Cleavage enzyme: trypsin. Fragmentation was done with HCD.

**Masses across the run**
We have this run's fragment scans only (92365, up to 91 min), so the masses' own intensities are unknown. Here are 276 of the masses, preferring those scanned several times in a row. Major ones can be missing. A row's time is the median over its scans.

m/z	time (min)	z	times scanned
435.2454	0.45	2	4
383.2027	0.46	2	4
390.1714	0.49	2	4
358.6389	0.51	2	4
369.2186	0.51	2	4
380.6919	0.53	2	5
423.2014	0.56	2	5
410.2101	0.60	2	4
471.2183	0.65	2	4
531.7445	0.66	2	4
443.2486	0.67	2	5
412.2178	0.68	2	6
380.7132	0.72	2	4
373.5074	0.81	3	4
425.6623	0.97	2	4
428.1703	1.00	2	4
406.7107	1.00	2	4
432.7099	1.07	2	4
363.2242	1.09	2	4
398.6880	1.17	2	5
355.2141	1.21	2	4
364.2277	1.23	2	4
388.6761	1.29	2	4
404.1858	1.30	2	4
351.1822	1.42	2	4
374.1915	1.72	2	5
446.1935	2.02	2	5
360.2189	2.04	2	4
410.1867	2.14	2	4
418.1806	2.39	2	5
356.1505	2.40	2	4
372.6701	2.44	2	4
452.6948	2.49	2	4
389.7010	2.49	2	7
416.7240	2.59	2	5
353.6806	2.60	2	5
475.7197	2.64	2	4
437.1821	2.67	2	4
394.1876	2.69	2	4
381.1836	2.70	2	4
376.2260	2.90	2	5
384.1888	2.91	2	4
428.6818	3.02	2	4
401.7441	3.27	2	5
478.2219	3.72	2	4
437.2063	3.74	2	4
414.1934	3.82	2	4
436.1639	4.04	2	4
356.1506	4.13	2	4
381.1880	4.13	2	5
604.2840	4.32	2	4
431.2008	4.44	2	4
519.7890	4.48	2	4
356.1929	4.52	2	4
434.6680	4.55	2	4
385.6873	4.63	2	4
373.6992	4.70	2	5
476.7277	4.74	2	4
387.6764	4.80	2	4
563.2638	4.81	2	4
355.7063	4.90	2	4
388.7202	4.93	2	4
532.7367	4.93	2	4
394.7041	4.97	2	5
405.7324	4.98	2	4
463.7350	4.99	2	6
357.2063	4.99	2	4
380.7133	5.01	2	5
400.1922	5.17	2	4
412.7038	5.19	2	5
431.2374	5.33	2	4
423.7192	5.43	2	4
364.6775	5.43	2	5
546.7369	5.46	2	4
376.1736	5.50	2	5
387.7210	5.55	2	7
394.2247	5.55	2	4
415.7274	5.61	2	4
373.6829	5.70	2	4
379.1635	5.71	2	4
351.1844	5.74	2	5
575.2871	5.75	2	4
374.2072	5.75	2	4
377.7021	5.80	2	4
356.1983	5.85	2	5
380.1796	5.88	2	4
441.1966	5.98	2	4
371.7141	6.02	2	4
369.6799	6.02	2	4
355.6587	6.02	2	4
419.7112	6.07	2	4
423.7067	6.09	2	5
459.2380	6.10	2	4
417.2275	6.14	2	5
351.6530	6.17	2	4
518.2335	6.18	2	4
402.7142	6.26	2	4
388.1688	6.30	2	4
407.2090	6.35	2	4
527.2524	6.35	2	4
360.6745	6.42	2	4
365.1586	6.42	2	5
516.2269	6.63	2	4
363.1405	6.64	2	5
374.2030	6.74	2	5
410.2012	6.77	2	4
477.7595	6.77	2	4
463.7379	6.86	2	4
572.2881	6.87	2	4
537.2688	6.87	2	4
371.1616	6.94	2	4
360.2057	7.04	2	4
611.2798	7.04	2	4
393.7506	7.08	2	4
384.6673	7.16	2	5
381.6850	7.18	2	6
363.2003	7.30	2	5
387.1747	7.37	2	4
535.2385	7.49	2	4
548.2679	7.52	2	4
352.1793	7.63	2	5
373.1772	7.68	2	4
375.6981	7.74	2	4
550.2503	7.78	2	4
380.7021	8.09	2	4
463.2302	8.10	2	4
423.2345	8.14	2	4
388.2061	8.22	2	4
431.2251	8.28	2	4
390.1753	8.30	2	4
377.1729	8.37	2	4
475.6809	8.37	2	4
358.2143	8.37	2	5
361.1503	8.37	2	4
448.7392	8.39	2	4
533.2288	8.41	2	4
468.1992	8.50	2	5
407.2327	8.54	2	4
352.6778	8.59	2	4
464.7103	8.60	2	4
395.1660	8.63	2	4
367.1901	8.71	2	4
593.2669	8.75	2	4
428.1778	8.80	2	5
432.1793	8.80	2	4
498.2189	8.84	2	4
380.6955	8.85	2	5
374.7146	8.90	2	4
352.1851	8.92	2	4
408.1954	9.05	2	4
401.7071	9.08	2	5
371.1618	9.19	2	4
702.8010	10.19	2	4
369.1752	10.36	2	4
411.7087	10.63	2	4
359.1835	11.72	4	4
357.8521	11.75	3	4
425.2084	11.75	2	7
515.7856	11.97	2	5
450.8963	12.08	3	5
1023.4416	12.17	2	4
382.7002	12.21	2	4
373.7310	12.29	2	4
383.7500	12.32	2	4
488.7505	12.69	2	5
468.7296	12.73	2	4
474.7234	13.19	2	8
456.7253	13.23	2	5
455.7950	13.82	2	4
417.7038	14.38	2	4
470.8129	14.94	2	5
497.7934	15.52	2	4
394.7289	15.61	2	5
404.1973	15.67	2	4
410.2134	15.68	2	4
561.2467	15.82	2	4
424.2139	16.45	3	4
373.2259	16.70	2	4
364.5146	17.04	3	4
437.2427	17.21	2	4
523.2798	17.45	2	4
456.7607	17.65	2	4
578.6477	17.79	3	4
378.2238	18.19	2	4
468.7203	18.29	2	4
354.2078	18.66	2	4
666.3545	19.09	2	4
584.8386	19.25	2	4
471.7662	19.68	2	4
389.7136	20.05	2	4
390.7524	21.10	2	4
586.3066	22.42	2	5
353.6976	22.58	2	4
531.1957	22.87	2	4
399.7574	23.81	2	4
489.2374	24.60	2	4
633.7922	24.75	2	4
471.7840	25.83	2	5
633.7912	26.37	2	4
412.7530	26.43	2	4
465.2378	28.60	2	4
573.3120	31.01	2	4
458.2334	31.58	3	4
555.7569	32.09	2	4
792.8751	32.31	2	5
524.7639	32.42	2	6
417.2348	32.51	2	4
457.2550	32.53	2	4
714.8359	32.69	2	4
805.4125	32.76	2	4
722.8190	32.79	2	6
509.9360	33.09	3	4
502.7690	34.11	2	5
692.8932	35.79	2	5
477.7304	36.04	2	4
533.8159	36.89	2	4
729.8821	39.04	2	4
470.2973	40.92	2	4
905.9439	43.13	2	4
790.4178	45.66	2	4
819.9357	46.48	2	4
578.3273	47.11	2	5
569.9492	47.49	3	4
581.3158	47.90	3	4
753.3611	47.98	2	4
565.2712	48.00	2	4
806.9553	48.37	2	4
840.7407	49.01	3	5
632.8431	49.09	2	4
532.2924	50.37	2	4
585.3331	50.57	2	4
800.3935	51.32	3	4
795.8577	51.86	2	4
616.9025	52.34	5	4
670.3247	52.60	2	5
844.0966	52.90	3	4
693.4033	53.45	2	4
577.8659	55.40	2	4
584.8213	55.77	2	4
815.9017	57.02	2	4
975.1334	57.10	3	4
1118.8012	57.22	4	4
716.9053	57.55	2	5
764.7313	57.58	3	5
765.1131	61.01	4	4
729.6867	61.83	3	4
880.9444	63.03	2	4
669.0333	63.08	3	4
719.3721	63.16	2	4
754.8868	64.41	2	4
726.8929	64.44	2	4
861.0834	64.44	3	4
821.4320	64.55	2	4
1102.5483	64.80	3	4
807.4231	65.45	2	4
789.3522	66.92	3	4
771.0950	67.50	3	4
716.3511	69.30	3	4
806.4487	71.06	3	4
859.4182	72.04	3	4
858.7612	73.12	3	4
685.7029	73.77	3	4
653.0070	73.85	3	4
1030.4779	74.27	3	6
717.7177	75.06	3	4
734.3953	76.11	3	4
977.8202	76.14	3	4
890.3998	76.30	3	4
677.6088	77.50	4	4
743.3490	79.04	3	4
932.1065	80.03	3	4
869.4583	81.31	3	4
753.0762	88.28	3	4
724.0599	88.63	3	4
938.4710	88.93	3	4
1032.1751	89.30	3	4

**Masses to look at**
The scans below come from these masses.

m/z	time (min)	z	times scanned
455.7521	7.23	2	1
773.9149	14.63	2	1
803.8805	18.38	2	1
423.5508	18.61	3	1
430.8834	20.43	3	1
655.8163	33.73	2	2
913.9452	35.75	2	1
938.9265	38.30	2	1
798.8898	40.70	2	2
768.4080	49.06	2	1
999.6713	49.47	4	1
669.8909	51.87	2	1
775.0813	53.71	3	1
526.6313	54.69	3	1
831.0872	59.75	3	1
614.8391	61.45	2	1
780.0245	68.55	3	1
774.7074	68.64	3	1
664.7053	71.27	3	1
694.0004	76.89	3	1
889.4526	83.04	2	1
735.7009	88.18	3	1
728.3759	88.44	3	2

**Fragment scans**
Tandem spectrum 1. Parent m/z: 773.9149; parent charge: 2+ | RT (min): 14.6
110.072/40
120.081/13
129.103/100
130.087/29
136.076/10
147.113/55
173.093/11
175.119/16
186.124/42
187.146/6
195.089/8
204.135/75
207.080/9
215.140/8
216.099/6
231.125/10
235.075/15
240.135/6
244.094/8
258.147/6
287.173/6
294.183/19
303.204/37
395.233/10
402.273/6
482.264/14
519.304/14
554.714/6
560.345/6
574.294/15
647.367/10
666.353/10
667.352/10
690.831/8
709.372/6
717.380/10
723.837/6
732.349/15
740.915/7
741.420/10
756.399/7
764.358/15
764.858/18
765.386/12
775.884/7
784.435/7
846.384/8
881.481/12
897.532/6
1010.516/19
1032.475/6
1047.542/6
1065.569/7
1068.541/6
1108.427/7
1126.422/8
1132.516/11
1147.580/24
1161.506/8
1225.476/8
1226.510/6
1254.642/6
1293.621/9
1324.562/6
Peak labels:
129.103,y1-H2O
147.113,y1
110.072,imm(H)
130.087,y1-NH3
1147.580,y10
294.183,y2
1010.516,y9
574.294,y10^2
519.304,b5-H2O
482.264,y4
120.081,imm(F)
881.481,y8
395.233,y3
666.353,b6
717.380,y13^2
215.140,b2
1065.569,b10
287.173,int. TGK
187.146,a2
Hits:
1. LTGKHETANISTFK - secure

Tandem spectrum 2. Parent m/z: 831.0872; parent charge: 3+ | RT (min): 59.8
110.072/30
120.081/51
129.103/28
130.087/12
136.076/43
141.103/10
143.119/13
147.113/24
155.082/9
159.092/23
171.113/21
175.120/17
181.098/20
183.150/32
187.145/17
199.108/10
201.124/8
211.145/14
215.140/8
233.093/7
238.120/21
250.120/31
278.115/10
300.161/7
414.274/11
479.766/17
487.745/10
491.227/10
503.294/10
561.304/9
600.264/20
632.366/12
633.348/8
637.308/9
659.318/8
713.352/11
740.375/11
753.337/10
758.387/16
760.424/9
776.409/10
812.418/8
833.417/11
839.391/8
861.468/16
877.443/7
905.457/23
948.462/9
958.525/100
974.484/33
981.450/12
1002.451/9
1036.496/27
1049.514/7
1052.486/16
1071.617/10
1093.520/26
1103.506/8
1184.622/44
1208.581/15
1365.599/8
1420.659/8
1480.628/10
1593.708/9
Peak labels:
958.525,y9
120.081,imm(F)
110.072,imm(H)
129.103,y1-H2O
1036.496,b9
1093.520,b10
147.113,y1
905.457,b8
600.264,int. PTQSAD
479.766,y9^2
758.387,b7
861.468,y8
130.087,y1-NH3
632.366,y6
740.375,b7-H2O
1071.617,y10
760.424,y7
637.308,b12-H2O^2
659.318,b6
1420.659,b13
Hits:
1. FSLSHSVFMGPTELPTQSADIVK - secure

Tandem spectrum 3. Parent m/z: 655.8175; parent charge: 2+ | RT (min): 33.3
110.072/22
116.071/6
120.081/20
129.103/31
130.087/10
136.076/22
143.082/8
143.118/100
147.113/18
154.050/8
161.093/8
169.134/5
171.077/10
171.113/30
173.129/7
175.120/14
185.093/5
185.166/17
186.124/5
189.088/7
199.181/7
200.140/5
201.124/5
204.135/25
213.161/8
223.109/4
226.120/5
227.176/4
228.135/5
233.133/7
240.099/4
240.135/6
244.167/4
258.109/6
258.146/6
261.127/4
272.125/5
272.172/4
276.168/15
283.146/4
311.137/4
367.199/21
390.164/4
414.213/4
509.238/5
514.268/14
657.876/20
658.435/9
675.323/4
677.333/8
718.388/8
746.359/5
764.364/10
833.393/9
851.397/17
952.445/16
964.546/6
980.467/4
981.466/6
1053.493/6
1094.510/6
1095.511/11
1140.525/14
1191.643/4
Peak labels:
143.118,a2
129.103,y1-H2O
171.113,b2
204.135,y2
136.076,imm(Y)
367.199,y3
120.081,imm(F)
147.113,y1
851.397,y7
952.445,y8
514.268,y4
1140.525,y10
171.077,int. ST-H2O
764.364,y6
130.087,y1-NH3
833.393,y7-H2O
161.093,int. ST-CO
677.333,y5
189.088,int. ST
173.129,int. IS-CO
1053.493,y9
240.135,b3-H2O
258.146,b3
746.359,y6-H2O
186.124,y2-H2O
201.124,int. IS
Hits:
1. GISTTSSYFYGK - secure

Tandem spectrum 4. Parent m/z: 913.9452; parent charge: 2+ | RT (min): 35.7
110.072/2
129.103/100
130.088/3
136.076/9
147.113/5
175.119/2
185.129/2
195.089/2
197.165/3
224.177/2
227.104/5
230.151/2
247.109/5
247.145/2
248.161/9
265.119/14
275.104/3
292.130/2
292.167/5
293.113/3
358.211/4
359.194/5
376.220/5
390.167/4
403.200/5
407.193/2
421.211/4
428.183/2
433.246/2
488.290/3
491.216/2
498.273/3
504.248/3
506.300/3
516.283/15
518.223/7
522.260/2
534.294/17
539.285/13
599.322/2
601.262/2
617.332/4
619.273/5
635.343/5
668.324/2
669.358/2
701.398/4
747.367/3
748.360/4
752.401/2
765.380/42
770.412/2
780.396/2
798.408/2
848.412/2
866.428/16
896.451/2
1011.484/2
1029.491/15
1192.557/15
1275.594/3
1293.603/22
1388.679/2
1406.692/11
Peak labels:
129.103,y1-H2O
765.380,y6
1293.603,y10
534.294,b4
866.428,y7
516.283,b4-H2O
1029.491,y8
1192.557,y9
265.119,a2
539.285,y4
1406.692,y11
136.076,imm(Y)
248.161,y2
518.223,int. PEYQ
227.104,int. PE
292.167,int. YK
376.220,y3
403.200,b3-H2O
619.273,int. PEYQT
147.113,y1
635.343,b5
359.194,y3-NH3
421.211,b3
390.167,int. PEY
358.211,y3-H2O
617.332,b5-H2O
748.360,y6-NH3
747.367,y6-H2O
506.300,a4
275.104,b2-H2O
293.113,b2
1275.594,y10-H2O
130.088,y1-NH3
292.130,int. YQ
848.412,y7-H2O
780.396,b6-H2O
522.260,y4-NH3
770.412,a6
798.408,b6
1011.484,y8-H2O
668.324,y5
230.151,y2-H2O
1388.679,y11-H2O
428.183,int. TYY
491.216,int. YTPE
Hits:
1. EYKLTYYTPEYQTK - secure

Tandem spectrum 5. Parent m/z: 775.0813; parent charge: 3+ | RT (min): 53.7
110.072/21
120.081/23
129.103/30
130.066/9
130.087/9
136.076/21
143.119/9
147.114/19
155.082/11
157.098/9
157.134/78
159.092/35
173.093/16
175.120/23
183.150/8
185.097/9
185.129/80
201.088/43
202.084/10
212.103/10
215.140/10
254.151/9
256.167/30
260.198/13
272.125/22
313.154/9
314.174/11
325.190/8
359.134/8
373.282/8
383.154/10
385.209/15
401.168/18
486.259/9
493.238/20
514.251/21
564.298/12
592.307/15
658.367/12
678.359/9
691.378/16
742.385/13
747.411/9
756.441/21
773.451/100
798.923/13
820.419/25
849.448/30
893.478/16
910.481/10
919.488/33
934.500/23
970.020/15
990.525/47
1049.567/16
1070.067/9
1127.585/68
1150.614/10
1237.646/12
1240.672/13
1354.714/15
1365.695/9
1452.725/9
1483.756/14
Peak labels:
185.129,b2
157.134,a2
1127.585,y11
990.525,y10
201.088,int. AE
919.488,y9
129.103,int. VG-CO
256.167,b3
849.448,y16^2
820.419,y8
934.500,y18^2
175.120,y1
272.125,int. AEA
110.072,imm(H)
493.238,y5
173.093,int. AE-CO
691.378,y7
970.020,y19^2
592.307,y6
1354.714,y13
385.209,b4
1483.756,y14
742.385,y14^2
798.923,y15^2
1240.672,y12
564.298,y11^2
314.174,int. LAE
215.140,int. LT
157.098,int. VG
1070.067,y21^2
Hits:
1. ALAEAGLTIENIHAVEVVGSSSR - secure

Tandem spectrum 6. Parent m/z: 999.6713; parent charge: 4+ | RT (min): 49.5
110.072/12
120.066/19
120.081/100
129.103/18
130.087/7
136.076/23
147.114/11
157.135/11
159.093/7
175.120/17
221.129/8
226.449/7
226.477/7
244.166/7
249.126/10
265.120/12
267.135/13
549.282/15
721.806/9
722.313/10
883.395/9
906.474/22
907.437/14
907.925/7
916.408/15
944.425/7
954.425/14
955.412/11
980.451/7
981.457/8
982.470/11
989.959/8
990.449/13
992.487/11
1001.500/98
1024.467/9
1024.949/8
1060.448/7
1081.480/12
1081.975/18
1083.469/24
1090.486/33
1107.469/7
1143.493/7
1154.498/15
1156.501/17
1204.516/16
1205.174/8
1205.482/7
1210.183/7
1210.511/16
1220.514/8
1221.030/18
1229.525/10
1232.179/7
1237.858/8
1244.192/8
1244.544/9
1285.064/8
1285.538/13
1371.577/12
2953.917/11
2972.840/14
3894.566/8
Peak labels:
120.081,imm(F)
1090.486,b17^2
1083.469,y9
136.076,imm(Y)
120.066,y1
1081.975,b17-NH3^2
1204.516,b9
1210.511,b30^3 iso1
1154.498,y10
916.408,b14^2
954.425,y8
267.135,y2
110.072,imm(H)
1081.480,b17-H2O^2
265.120,a2
722.313,b11^2 iso1
249.126,y2-H2O
721.806,b11^2
883.395,y7
1024.467,b16-H2O^2
989.959,b15^2
1220.514,b19^2
1285.064,b20^2
1024.949,b16-NH3^2
1107.469,b8
1210.183,b30^3
Hits:
1. EYYNEDHRPTHFLEFSNMEEGDTAEADREDTFT - probable

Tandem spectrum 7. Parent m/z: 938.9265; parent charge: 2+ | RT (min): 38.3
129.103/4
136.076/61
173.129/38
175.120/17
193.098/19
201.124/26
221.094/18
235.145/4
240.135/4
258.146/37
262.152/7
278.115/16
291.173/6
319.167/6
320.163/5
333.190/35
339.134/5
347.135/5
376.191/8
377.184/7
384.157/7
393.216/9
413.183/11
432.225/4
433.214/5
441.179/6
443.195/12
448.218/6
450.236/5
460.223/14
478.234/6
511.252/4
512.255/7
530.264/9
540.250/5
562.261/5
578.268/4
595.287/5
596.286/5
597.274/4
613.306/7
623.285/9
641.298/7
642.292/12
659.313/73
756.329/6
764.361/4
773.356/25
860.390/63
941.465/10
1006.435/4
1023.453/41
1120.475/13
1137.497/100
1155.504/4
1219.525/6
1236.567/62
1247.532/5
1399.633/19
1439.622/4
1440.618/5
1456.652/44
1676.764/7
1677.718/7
Peak labels:
1137.497,y10
659.313,y6
860.390,y8
1236.567,y11
136.076,imm(Y)
1456.652,y13
1023.453,y9
173.129,a2
258.146,b3
333.190,y3
201.124,b2
773.356,y7
193.098,int. GY-CO
1399.633,y12
221.094,int. GY
175.120,y1
278.115,int. NY
460.223,b5-H2O
1120.475,y10-NH3
642.292,y6-NH3
413.183,int. SNPN
623.285,b6-H2O
641.298,b6
262.152,y2
613.306,a6
384.157,int. YGY
377.184,int. YVN
441.179,int. GYGY
478.234,b5
756.329,y7-NH3
448.218,y4
562.261,y5
450.236,a5
320.163,int. GYV
1440.618,y13-NH3 iso1
540.250,int. YVNY
1439.622,y13-NH3
1006.435,y9-NH3
240.135,b3-H2O
Hits:
1. SLGYGYVNYSNPNDASR - secure

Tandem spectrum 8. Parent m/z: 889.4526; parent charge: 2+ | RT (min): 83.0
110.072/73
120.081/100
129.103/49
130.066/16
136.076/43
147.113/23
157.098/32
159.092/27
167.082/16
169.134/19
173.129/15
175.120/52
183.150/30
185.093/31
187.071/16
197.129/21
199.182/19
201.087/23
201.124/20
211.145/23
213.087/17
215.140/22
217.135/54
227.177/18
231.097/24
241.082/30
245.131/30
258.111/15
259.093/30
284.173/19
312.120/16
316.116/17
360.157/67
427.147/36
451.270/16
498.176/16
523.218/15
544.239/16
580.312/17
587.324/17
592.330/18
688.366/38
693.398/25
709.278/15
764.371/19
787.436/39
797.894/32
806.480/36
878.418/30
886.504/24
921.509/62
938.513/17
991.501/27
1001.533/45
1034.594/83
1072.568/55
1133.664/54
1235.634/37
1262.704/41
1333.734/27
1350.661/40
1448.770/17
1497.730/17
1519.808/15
Peak labels:
1034.594,y8
921.509,y7
1133.664,y9
175.120,y1
136.076,imm(Y)
1262.704,y10
806.480,y6
427.147,b4-H2O
259.093,b2
241.082,b2-H2O
1333.734,y11
693.398,y5
231.097,a2
316.116,int. EAD
1448.770,y12
580.312,y4
451.270,y3
312.120,b3-H2O
1519.808,y13
258.111,int. ADA
Hits:
1. EEADAEVLDILELYR - probable

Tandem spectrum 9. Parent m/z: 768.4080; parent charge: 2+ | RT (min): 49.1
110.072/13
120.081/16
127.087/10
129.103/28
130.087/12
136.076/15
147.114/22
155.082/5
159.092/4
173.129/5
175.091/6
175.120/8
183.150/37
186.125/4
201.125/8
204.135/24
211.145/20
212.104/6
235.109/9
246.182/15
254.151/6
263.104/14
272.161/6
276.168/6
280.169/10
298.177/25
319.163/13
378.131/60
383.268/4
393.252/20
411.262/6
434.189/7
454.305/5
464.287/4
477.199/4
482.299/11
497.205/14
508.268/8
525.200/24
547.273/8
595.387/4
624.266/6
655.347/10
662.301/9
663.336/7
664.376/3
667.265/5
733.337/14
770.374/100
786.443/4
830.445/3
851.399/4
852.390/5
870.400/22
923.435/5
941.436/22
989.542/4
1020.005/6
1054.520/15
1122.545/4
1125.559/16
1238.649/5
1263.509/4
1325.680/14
Peak labels:
183.150,a2
129.103,y1-H2O
298.177,b3
204.135,y2
147.114,y1
870.400,y8
941.436,y9
211.145,b2
393.252,b4-H2O
1125.559,y11
1054.520,y10
1325.680,y13
733.337,y7
110.072,imm(H)
319.163,y3
130.087,y1-NH3
482.299,b5
280.169,b3-H2O
662.301,y6
201.125,int. LS
547.273,y5
663.336,y13^2
434.189,y4
272.161,int. SLA
254.151,int. SLA-H2O
411.262,b4
1238.649,y12
454.305,a5
173.129,int. LS-CO
852.390,y8-H2O
383.268,a4
464.287,b5-H2O
989.542,b10
186.125,y2-H2O
595.387,b6
Hits:
1. PLSLALAHADIDDGK - secure

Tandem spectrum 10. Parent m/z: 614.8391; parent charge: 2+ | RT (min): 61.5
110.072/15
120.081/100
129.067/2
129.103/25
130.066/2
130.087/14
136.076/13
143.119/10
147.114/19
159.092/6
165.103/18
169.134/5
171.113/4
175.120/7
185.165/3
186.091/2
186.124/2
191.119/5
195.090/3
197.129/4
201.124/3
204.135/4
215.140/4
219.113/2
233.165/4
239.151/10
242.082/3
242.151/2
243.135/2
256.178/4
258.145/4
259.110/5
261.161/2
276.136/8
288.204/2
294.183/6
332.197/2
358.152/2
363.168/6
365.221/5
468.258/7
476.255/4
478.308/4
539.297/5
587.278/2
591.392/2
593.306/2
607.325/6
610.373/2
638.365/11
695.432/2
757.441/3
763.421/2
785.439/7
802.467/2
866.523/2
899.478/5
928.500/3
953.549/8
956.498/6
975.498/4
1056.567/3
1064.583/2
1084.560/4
Peak labels:
120.081,imm(F)
129.103,y1-H2O
147.114,y1
130.087,y1-NH3
953.549,y8
276.136,b2
294.183,y2
363.168,b3
365.221,y3
191.119,int. AF-CO
259.110,b2-NH3
478.308,y4
476.255,int. SFQL
332.197,int. LAF
591.392,y5
866.523,y7
219.113,int. AF
1064.583,y9-NH3
242.151,int. QL
Hits:
1. FQSFQLLAFK - secure

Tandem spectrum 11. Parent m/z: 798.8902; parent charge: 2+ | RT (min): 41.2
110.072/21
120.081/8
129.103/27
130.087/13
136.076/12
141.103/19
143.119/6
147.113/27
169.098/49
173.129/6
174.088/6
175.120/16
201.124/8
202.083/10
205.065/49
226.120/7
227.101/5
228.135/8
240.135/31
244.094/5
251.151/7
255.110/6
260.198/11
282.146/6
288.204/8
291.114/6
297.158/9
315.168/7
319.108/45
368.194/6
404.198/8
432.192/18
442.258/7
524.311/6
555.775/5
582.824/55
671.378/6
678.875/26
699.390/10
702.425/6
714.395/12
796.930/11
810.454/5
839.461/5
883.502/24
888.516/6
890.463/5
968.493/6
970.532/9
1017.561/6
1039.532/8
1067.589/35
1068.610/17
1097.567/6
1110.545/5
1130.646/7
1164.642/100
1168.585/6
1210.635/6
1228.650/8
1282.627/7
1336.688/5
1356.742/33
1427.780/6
Peak labels:
147.113,y1
129.103,y1-H2O
130.087,y1-NH3
136.076,imm(Y)
260.198,y2
202.083,b2
297.158,b3-H2O
1039.532,y9
315.168,b3
1282.627,y11
1168.585,y10
968.493,y8
524.311,y4
174.088,a2
839.461,y7
Hits:
1. NSLNEAESEVTYLK - probable

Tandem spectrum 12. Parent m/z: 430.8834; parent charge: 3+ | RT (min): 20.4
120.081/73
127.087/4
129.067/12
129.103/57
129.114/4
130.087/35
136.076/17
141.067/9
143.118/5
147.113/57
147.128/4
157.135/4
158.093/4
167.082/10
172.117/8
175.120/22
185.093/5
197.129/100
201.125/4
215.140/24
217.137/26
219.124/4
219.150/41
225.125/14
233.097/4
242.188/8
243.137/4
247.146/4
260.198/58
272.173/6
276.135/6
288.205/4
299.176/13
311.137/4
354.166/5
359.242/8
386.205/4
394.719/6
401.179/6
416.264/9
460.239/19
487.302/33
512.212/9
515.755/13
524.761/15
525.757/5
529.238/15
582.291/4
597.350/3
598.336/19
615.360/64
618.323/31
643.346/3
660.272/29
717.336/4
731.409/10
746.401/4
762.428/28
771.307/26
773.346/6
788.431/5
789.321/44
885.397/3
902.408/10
Peak labels:
260.198,y2
147.113,y1
129.103,y1-H2O
130.087,y1-NH3
215.140,a2
460.239,y7^2
529.238,int. QRED
524.761,y8^2
225.125,b2-H2O
515.755,y8-H2O^2
242.188,y2-H2O
401.179,int. RED
394.719,y6^2
354.166,b3-H2O
788.431,y6
386.205,y6-NH3^2
129.114,imm(R)
243.137,b2
643.346,y5-NH3
Hits:
1. ELEMQREDLK - secure

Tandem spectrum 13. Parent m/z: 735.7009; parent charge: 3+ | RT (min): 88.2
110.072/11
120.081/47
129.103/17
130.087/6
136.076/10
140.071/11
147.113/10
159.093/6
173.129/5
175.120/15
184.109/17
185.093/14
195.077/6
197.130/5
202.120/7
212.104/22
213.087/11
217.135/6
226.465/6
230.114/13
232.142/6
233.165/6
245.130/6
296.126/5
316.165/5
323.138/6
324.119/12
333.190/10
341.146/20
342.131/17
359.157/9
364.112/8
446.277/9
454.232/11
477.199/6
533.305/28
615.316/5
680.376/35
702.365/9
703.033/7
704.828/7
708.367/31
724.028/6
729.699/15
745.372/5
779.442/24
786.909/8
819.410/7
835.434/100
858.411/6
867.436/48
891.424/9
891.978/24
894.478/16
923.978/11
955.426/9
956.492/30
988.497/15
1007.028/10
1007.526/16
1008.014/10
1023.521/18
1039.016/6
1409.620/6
Peak labels:
835.434,y15-CH4SO^2
867.436,y15^2
120.081,imm(F)
680.376,y6
533.305,y5
891.978,y16-CH4SO^2
779.442,y7
212.104,b2-H2O
341.146,b3-H2O
342.131,b3-NH3
894.478,y8
1007.526,y18-CH4SO^2 iso1
729.699,precursor-H2O^3
175.120,y1
988.497,y17^2
230.114,b2
213.087,b2-NH3
923.978,y16^2
454.232,b4-H2O
333.190,y3
1007.028,y18-CH4SO^2
446.277,y4
359.157,b3
202.120,a2
232.142,y2
217.135,int. PF-CO
1039.016,y18^2
245.130,int. PF
1409.620,b12-NH3
615.316,y11^2
316.165,y3-NH3
745.372,y13^2
Hits:
1. QTELPFLM[+15.9949]AIEDVFSITGR with a sodium ion in place of a proton (+21.982 Da); the site is not settled - probable

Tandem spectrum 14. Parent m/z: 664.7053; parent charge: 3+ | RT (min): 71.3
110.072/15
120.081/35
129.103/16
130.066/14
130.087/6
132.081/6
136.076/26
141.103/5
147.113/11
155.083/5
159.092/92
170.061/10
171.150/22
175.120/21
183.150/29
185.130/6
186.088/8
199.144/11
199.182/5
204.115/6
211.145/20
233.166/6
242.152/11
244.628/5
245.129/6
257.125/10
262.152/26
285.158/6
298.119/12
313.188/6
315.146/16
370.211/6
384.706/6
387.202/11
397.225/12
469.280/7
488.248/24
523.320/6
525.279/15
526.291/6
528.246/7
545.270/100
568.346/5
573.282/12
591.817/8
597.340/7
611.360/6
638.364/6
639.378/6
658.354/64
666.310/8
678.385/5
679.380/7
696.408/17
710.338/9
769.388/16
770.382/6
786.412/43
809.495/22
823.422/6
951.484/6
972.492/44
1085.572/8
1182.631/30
Peak labels:
545.270,y5
159.092,imm(W)
658.354,y6
972.492,y8
786.412,y7
1182.631,y10
183.150,int. IP-CO
262.152,y2
488.248,y4
809.495,b9
171.150,a2
175.120,y1
211.145,int. IP
696.408,b8
769.388,y7-NH3
315.146,int. WQ
397.225,int. PLW
242.152,int. QL
199.144,b2
257.125,int. GQA
186.088,int. GQ
1085.572,y9
591.817,y10^2
679.380,b8-NH3
528.246,y5-NH3
185.130,int. AL
384.706,y7-H2O^2
313.188,int. QAL
285.158,int. VGQ
639.378,b7
370.211,int. GQAL
568.346,b6
155.083,int. GP
244.628,y4^2
Hits:
1. VVGQALAGIPLWQLGPESR selected as M+1 - secure

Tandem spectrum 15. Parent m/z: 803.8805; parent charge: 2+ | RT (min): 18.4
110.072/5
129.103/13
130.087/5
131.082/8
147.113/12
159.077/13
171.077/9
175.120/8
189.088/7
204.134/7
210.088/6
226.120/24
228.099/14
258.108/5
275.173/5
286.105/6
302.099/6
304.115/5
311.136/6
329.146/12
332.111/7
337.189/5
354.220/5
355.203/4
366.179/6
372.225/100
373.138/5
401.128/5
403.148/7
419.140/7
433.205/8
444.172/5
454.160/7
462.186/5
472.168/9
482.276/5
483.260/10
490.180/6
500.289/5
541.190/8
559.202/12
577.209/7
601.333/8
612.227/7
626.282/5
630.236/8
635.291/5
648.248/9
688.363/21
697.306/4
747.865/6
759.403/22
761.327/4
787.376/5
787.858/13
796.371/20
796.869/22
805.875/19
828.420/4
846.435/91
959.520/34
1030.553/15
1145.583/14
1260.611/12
Peak labels:
372.225,y3
846.435,y8
959.520,y9
226.120,int. QP
759.403,y7
688.363,y6
1030.553,y10
228.099,b3-H2O
1145.583,y11
159.077,b2
129.103,y1-H2O
1260.611,y12
147.113,y1
559.202,b6-H2O
329.146,b4-H2O
483.260,y4-NH3
171.077,int. ST-H2O
648.248,b7
601.333,y5
630.236,b7-H2O
131.082,a2
332.111,int. TDD
403.148,int. TDDA
577.209,b6
419.140,int. STDD
189.088,int. ST
302.099,int. DDA
286.105,int. STD-H2O
444.172,b5-H2O
130.087,y1-NH3
482.276,y4-H2O
304.115,int. STD
500.289,y4
462.186,b5
275.173,y2
355.203,y3-NH3
828.420,y8-H2O
761.327,b8
Hits:
1. ASSTDDAISASTQPQK - secure

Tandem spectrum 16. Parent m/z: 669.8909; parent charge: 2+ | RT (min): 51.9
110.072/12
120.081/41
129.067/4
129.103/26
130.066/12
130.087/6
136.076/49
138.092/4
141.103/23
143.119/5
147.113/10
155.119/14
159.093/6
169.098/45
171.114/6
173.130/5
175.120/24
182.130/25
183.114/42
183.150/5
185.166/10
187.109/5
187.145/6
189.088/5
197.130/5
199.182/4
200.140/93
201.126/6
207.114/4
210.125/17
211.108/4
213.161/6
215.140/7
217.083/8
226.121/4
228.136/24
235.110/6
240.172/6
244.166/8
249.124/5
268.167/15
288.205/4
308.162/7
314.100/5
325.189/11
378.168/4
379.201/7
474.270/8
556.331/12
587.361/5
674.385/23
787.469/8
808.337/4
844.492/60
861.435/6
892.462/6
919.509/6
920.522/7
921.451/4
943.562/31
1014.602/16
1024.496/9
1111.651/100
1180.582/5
Peak labels:
1111.651,y11
200.140,a2
844.492,y8
169.098,int. PA
183.114,int. IS-H2O
943.562,y9
228.136,b2
175.120,y1
141.103,int. PA-CO
674.385,y6
210.125,b2-H2O
1014.602,y10
268.167,int. VPA
556.331,y11^2
325.189,b3
787.469,y7
474.270,y4
308.162,b3-NH3
379.201,b4-NH3
201.126,int. IS
171.114,int. AV
197.130,int. VP
143.119,int. AV-CO
173.130,int. IS-CO
211.108,b2-NH3
Hits:
1. QVPAVGISLGIER - secure

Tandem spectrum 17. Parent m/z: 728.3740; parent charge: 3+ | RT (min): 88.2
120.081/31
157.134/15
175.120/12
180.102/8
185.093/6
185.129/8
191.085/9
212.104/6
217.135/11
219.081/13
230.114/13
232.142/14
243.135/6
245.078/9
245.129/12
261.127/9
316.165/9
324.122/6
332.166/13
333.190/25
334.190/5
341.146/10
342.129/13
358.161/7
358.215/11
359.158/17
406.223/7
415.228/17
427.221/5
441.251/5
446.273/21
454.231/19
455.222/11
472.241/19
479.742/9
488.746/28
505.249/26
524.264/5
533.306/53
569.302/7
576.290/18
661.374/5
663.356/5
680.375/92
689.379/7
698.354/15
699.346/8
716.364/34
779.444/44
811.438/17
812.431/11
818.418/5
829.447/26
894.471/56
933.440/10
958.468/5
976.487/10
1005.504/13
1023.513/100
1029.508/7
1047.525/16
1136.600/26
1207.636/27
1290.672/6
Compared with scan 13, this peptide measures about 21.98 Da lighter. Shared peaks include that scan's y1, y2, y3, y4, y5, y6, y7 and y8.
Peak labels:
1023.513,y9
680.375,y6
894.471,y8
533.306,y5
779.444,y7
716.364,b6
120.081,imm(F)
1207.636,y11
1136.600,y10
505.249,int. PFLM[+15.9949]
829.447,b7
333.190,y3
446.273,y4
472.241,b4
454.231,b4-H2O
576.290,int. PFLM[+15.9949]A
811.438,b7-H2O
359.158,b3
1047.525,b9
698.354,b6-H2O
157.134,int. AI-CO
232.142,y2
342.129,b3-NH3
1005.504,y9-H2O
219.081,int. M[+15.9949]A
230.114,b2
332.166,int. LM[+15.9949]A
175.120,y1
245.129,int. PF
217.135,int. PF-CO
358.215,int. LPF
341.146,b3-H2O
976.487,b8
316.165,y3-NH3
245.078,int. ED
261.127,int. LM[+15.9949]
191.085,int. M[+15.9949]A-CO
185.129,int. AI
1029.508,b9-H2O
358.161,int. IED
212.104,b2-H2O
243.135,int. EL
1290.672,y12-CH4SO
958.468,b8-H2O
Hits:
1. QTELPFLM[+15.9949]AIEDVFSITGR - secure

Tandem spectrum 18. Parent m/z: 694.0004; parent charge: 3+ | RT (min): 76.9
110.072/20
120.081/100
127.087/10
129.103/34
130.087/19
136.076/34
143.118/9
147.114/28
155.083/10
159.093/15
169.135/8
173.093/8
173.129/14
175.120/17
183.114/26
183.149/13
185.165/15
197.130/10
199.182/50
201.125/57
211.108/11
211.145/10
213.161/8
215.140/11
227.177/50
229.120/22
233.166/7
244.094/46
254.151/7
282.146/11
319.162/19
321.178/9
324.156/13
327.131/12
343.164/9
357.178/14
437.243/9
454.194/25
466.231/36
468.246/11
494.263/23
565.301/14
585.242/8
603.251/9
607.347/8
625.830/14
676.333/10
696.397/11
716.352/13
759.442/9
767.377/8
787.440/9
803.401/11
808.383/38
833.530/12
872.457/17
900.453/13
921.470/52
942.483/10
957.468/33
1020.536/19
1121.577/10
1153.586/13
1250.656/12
Peak labels:
120.081,imm(F)
201.125,a2
921.470,y8
244.094,int. NE
808.383,y7
466.231,y4
129.103,y1-H2O
147.114,y1
454.194,b5-H2O
229.120,b2
1020.536,y9
319.162,y3
130.087,y1-NH3
185.165,int. VL-CO
357.178,b4
565.301,y5
282.146,b3-H2O
211.108,b2-H2O
676.333,y6-NH3
1121.577,y10
343.164,int. DQV
603.251,b6
585.242,b6-H2O
213.161,int. VL
Hits:
1. EVAGDMINETVLDQVFGDK - secure

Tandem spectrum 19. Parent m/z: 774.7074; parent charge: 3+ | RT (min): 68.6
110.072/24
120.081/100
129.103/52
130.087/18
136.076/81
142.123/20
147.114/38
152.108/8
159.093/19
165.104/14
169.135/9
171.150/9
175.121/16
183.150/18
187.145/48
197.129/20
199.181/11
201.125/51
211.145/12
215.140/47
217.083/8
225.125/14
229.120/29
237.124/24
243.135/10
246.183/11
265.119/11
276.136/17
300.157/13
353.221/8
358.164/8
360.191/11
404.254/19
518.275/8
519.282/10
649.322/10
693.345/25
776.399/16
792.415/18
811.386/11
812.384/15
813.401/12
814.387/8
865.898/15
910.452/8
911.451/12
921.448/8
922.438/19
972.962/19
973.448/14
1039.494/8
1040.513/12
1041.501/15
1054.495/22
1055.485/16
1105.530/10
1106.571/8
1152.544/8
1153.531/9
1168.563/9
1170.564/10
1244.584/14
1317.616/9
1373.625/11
Peak labels:
120.081,imm(F)
136.076,imm(Y)
129.103,y1-H2O
201.125,int. TV
187.145,a2
215.140,b2
147.114,y1
229.120,int. LD
693.345,y7
237.124,int. TY-CO
1054.495,y19^2
197.129,b2-H2O
404.254,y4
972.962,y18^2
922.438,y17^2
792.415,y8
130.087,y1-NH3
865.898,y16^2
225.125,int. EI-H2O
265.119,int. TY
246.183,y2
360.191,b3-H2O
1373.625,y13
519.282,y5
243.135,int. EI
358.164,int. LDE
Hits:
1. LTYTLDEIEGPFEVSSDGTVK and a sodium ion in place of a proton (+21.982 Da), position not fixed by the fragments - probable

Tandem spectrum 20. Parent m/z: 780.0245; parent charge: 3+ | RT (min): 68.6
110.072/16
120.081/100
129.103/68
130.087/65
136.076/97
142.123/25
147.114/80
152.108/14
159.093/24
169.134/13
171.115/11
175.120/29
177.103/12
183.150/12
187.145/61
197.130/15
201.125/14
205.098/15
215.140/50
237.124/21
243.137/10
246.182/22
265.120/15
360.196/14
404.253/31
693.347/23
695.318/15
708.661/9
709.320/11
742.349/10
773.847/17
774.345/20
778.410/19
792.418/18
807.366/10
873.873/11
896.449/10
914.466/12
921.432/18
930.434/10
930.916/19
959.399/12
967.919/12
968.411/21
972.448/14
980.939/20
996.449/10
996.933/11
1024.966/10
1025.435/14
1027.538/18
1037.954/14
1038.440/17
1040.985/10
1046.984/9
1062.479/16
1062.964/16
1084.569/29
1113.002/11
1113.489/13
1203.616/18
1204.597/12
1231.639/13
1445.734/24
Relative to scan 19, this peptide measures about 15.95 Da heavier. Recurring here: that scan's b2, y1, y2, y4, y7 and y8. Moved by the same mass, divided by the ion's charge: scan 19's y16^2 to 873.873, y17^2 to 930.434, y18^2 to 980.939, y19^2 to 1062.479.
Peak labels:
120.081,imm(F)
136.076,imm(Y)
147.114,y1
129.103,y1-H2O
130.087,y1-NH3
187.145,a2
215.140,b2
404.253,y4
693.347,y7
246.182,y2
237.124,int. TY-CO
774.345,precursor-NH3^3
980.939,y18^2
792.418,y8
921.432,y17-H2O^2
1062.479,y19^2
197.130,b2-H2O
265.120,int. TY
360.196,b3-H2O
972.448,y18-NH3^2
201.125,int. TV
1204.597,y12-H2O
873.873,y16^2
1113.002,y20^2
243.137,int. IE
807.366,y15-H2O^2
930.434,y17^2
Hits:
1. LTYTLDEIEGPFEVSSDGTVK, carrying a potassium ion in place of a proton (+37.956 Da) at an undetermined site - probable

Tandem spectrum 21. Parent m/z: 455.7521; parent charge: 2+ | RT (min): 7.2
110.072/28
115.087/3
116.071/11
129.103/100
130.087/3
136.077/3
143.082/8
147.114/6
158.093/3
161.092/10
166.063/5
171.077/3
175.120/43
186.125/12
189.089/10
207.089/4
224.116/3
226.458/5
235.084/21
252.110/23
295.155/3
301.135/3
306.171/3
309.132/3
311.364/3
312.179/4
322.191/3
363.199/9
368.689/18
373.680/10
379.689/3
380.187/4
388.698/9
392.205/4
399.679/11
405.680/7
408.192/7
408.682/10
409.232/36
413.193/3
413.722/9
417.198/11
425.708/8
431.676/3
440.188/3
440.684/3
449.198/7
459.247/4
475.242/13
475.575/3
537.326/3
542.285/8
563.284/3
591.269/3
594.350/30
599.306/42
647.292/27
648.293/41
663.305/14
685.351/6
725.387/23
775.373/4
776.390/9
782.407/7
Peak labels: no assignments
Hits: none found

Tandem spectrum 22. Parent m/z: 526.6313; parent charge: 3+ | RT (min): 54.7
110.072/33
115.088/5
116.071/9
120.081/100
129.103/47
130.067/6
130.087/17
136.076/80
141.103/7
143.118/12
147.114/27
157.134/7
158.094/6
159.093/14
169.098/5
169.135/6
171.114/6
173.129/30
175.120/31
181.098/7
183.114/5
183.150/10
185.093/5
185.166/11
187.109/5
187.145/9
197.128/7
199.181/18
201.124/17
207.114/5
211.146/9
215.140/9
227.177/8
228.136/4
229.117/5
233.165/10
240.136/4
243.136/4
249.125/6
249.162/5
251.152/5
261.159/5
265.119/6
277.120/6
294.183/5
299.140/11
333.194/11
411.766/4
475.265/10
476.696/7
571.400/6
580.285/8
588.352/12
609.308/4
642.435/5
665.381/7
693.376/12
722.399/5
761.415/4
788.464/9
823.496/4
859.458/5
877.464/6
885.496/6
Peak labels:
120.081,imm(F)
175.120,y1
693.376,b5
588.352,y5
475.265,y4
788.464,y7
580.285,b4
665.381,a5
158.094,y1-NH3
877.464,b7
859.458,b7-H2O
Hits:
1. FREFIPSILNVSR - secure

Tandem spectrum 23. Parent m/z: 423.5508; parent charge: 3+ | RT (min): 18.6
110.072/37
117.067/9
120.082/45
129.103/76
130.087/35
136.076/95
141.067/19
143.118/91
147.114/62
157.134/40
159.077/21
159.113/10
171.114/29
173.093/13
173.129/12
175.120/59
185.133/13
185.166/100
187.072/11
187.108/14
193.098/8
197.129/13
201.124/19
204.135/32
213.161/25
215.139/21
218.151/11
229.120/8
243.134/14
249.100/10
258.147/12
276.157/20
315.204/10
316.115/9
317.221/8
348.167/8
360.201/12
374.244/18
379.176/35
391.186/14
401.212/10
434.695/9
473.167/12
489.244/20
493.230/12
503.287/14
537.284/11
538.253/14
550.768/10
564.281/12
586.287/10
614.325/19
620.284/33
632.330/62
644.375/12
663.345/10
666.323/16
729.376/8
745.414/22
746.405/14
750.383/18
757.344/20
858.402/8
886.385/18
Peak labels:
143.118,a2
175.120,y1
110.072,imm(H)
379.176,y6^2
620.284,y5
171.114,b2
757.344,y6
489.244,y4
886.385,y7
360.201,y3
493.230,y8^2
434.695,y7-H2O^2
Hits:
1. AVLVEHMEGQR - secure

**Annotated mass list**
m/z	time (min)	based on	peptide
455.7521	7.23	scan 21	not assigned
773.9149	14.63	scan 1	LTGKHETANISTFK
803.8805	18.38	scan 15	ASSTDDAISASTQPQK
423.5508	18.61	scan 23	AVLVEHMEGQR
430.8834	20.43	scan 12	ELEMQREDLK
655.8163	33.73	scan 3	GISTTSSYFYGK
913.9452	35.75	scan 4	EYKLTYYTPEYQTK
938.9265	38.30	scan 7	SLGYGYVNYSNPNDASR
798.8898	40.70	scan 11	NSLNEAESEVTYLK
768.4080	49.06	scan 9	PLSLALAHADIDDGK
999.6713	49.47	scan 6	EYYNEDHRPTHFLEFSNMEEGDTAEADREDTFT
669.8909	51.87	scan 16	QVPAVGISLGIER
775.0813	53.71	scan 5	ALAEAGLTIENIHAVEVVGSSSR
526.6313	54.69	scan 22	FREFIPSILNVSR
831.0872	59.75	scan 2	FSLSHSVFMGPTELPTQSADIVK
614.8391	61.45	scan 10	FQSFQLLAFK
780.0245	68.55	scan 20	LTYTLDEIEGPFEVSSDGTVK with a potassium ion in place of a proton (+37.956 Da) (unlocalised)
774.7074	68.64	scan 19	LTYTLDEIEGPFEVSSDGTVK with a sodium ion in place of a proton (+21.982 Da); the site is not settled
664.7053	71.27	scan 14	VVGQALAGIPLWQLGPESR selected as M+1
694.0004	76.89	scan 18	EVAGDMINETVLDQVFGDK
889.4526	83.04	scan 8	EEADAEVLDILELYR
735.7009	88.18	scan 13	QTELPFLM[+15.9949]AIEDVFSITGR + a sodium ion in place of a proton (+21.982 Da) (site open)
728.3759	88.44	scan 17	QTELPFLM[+15.9949]AIEDVFSITGR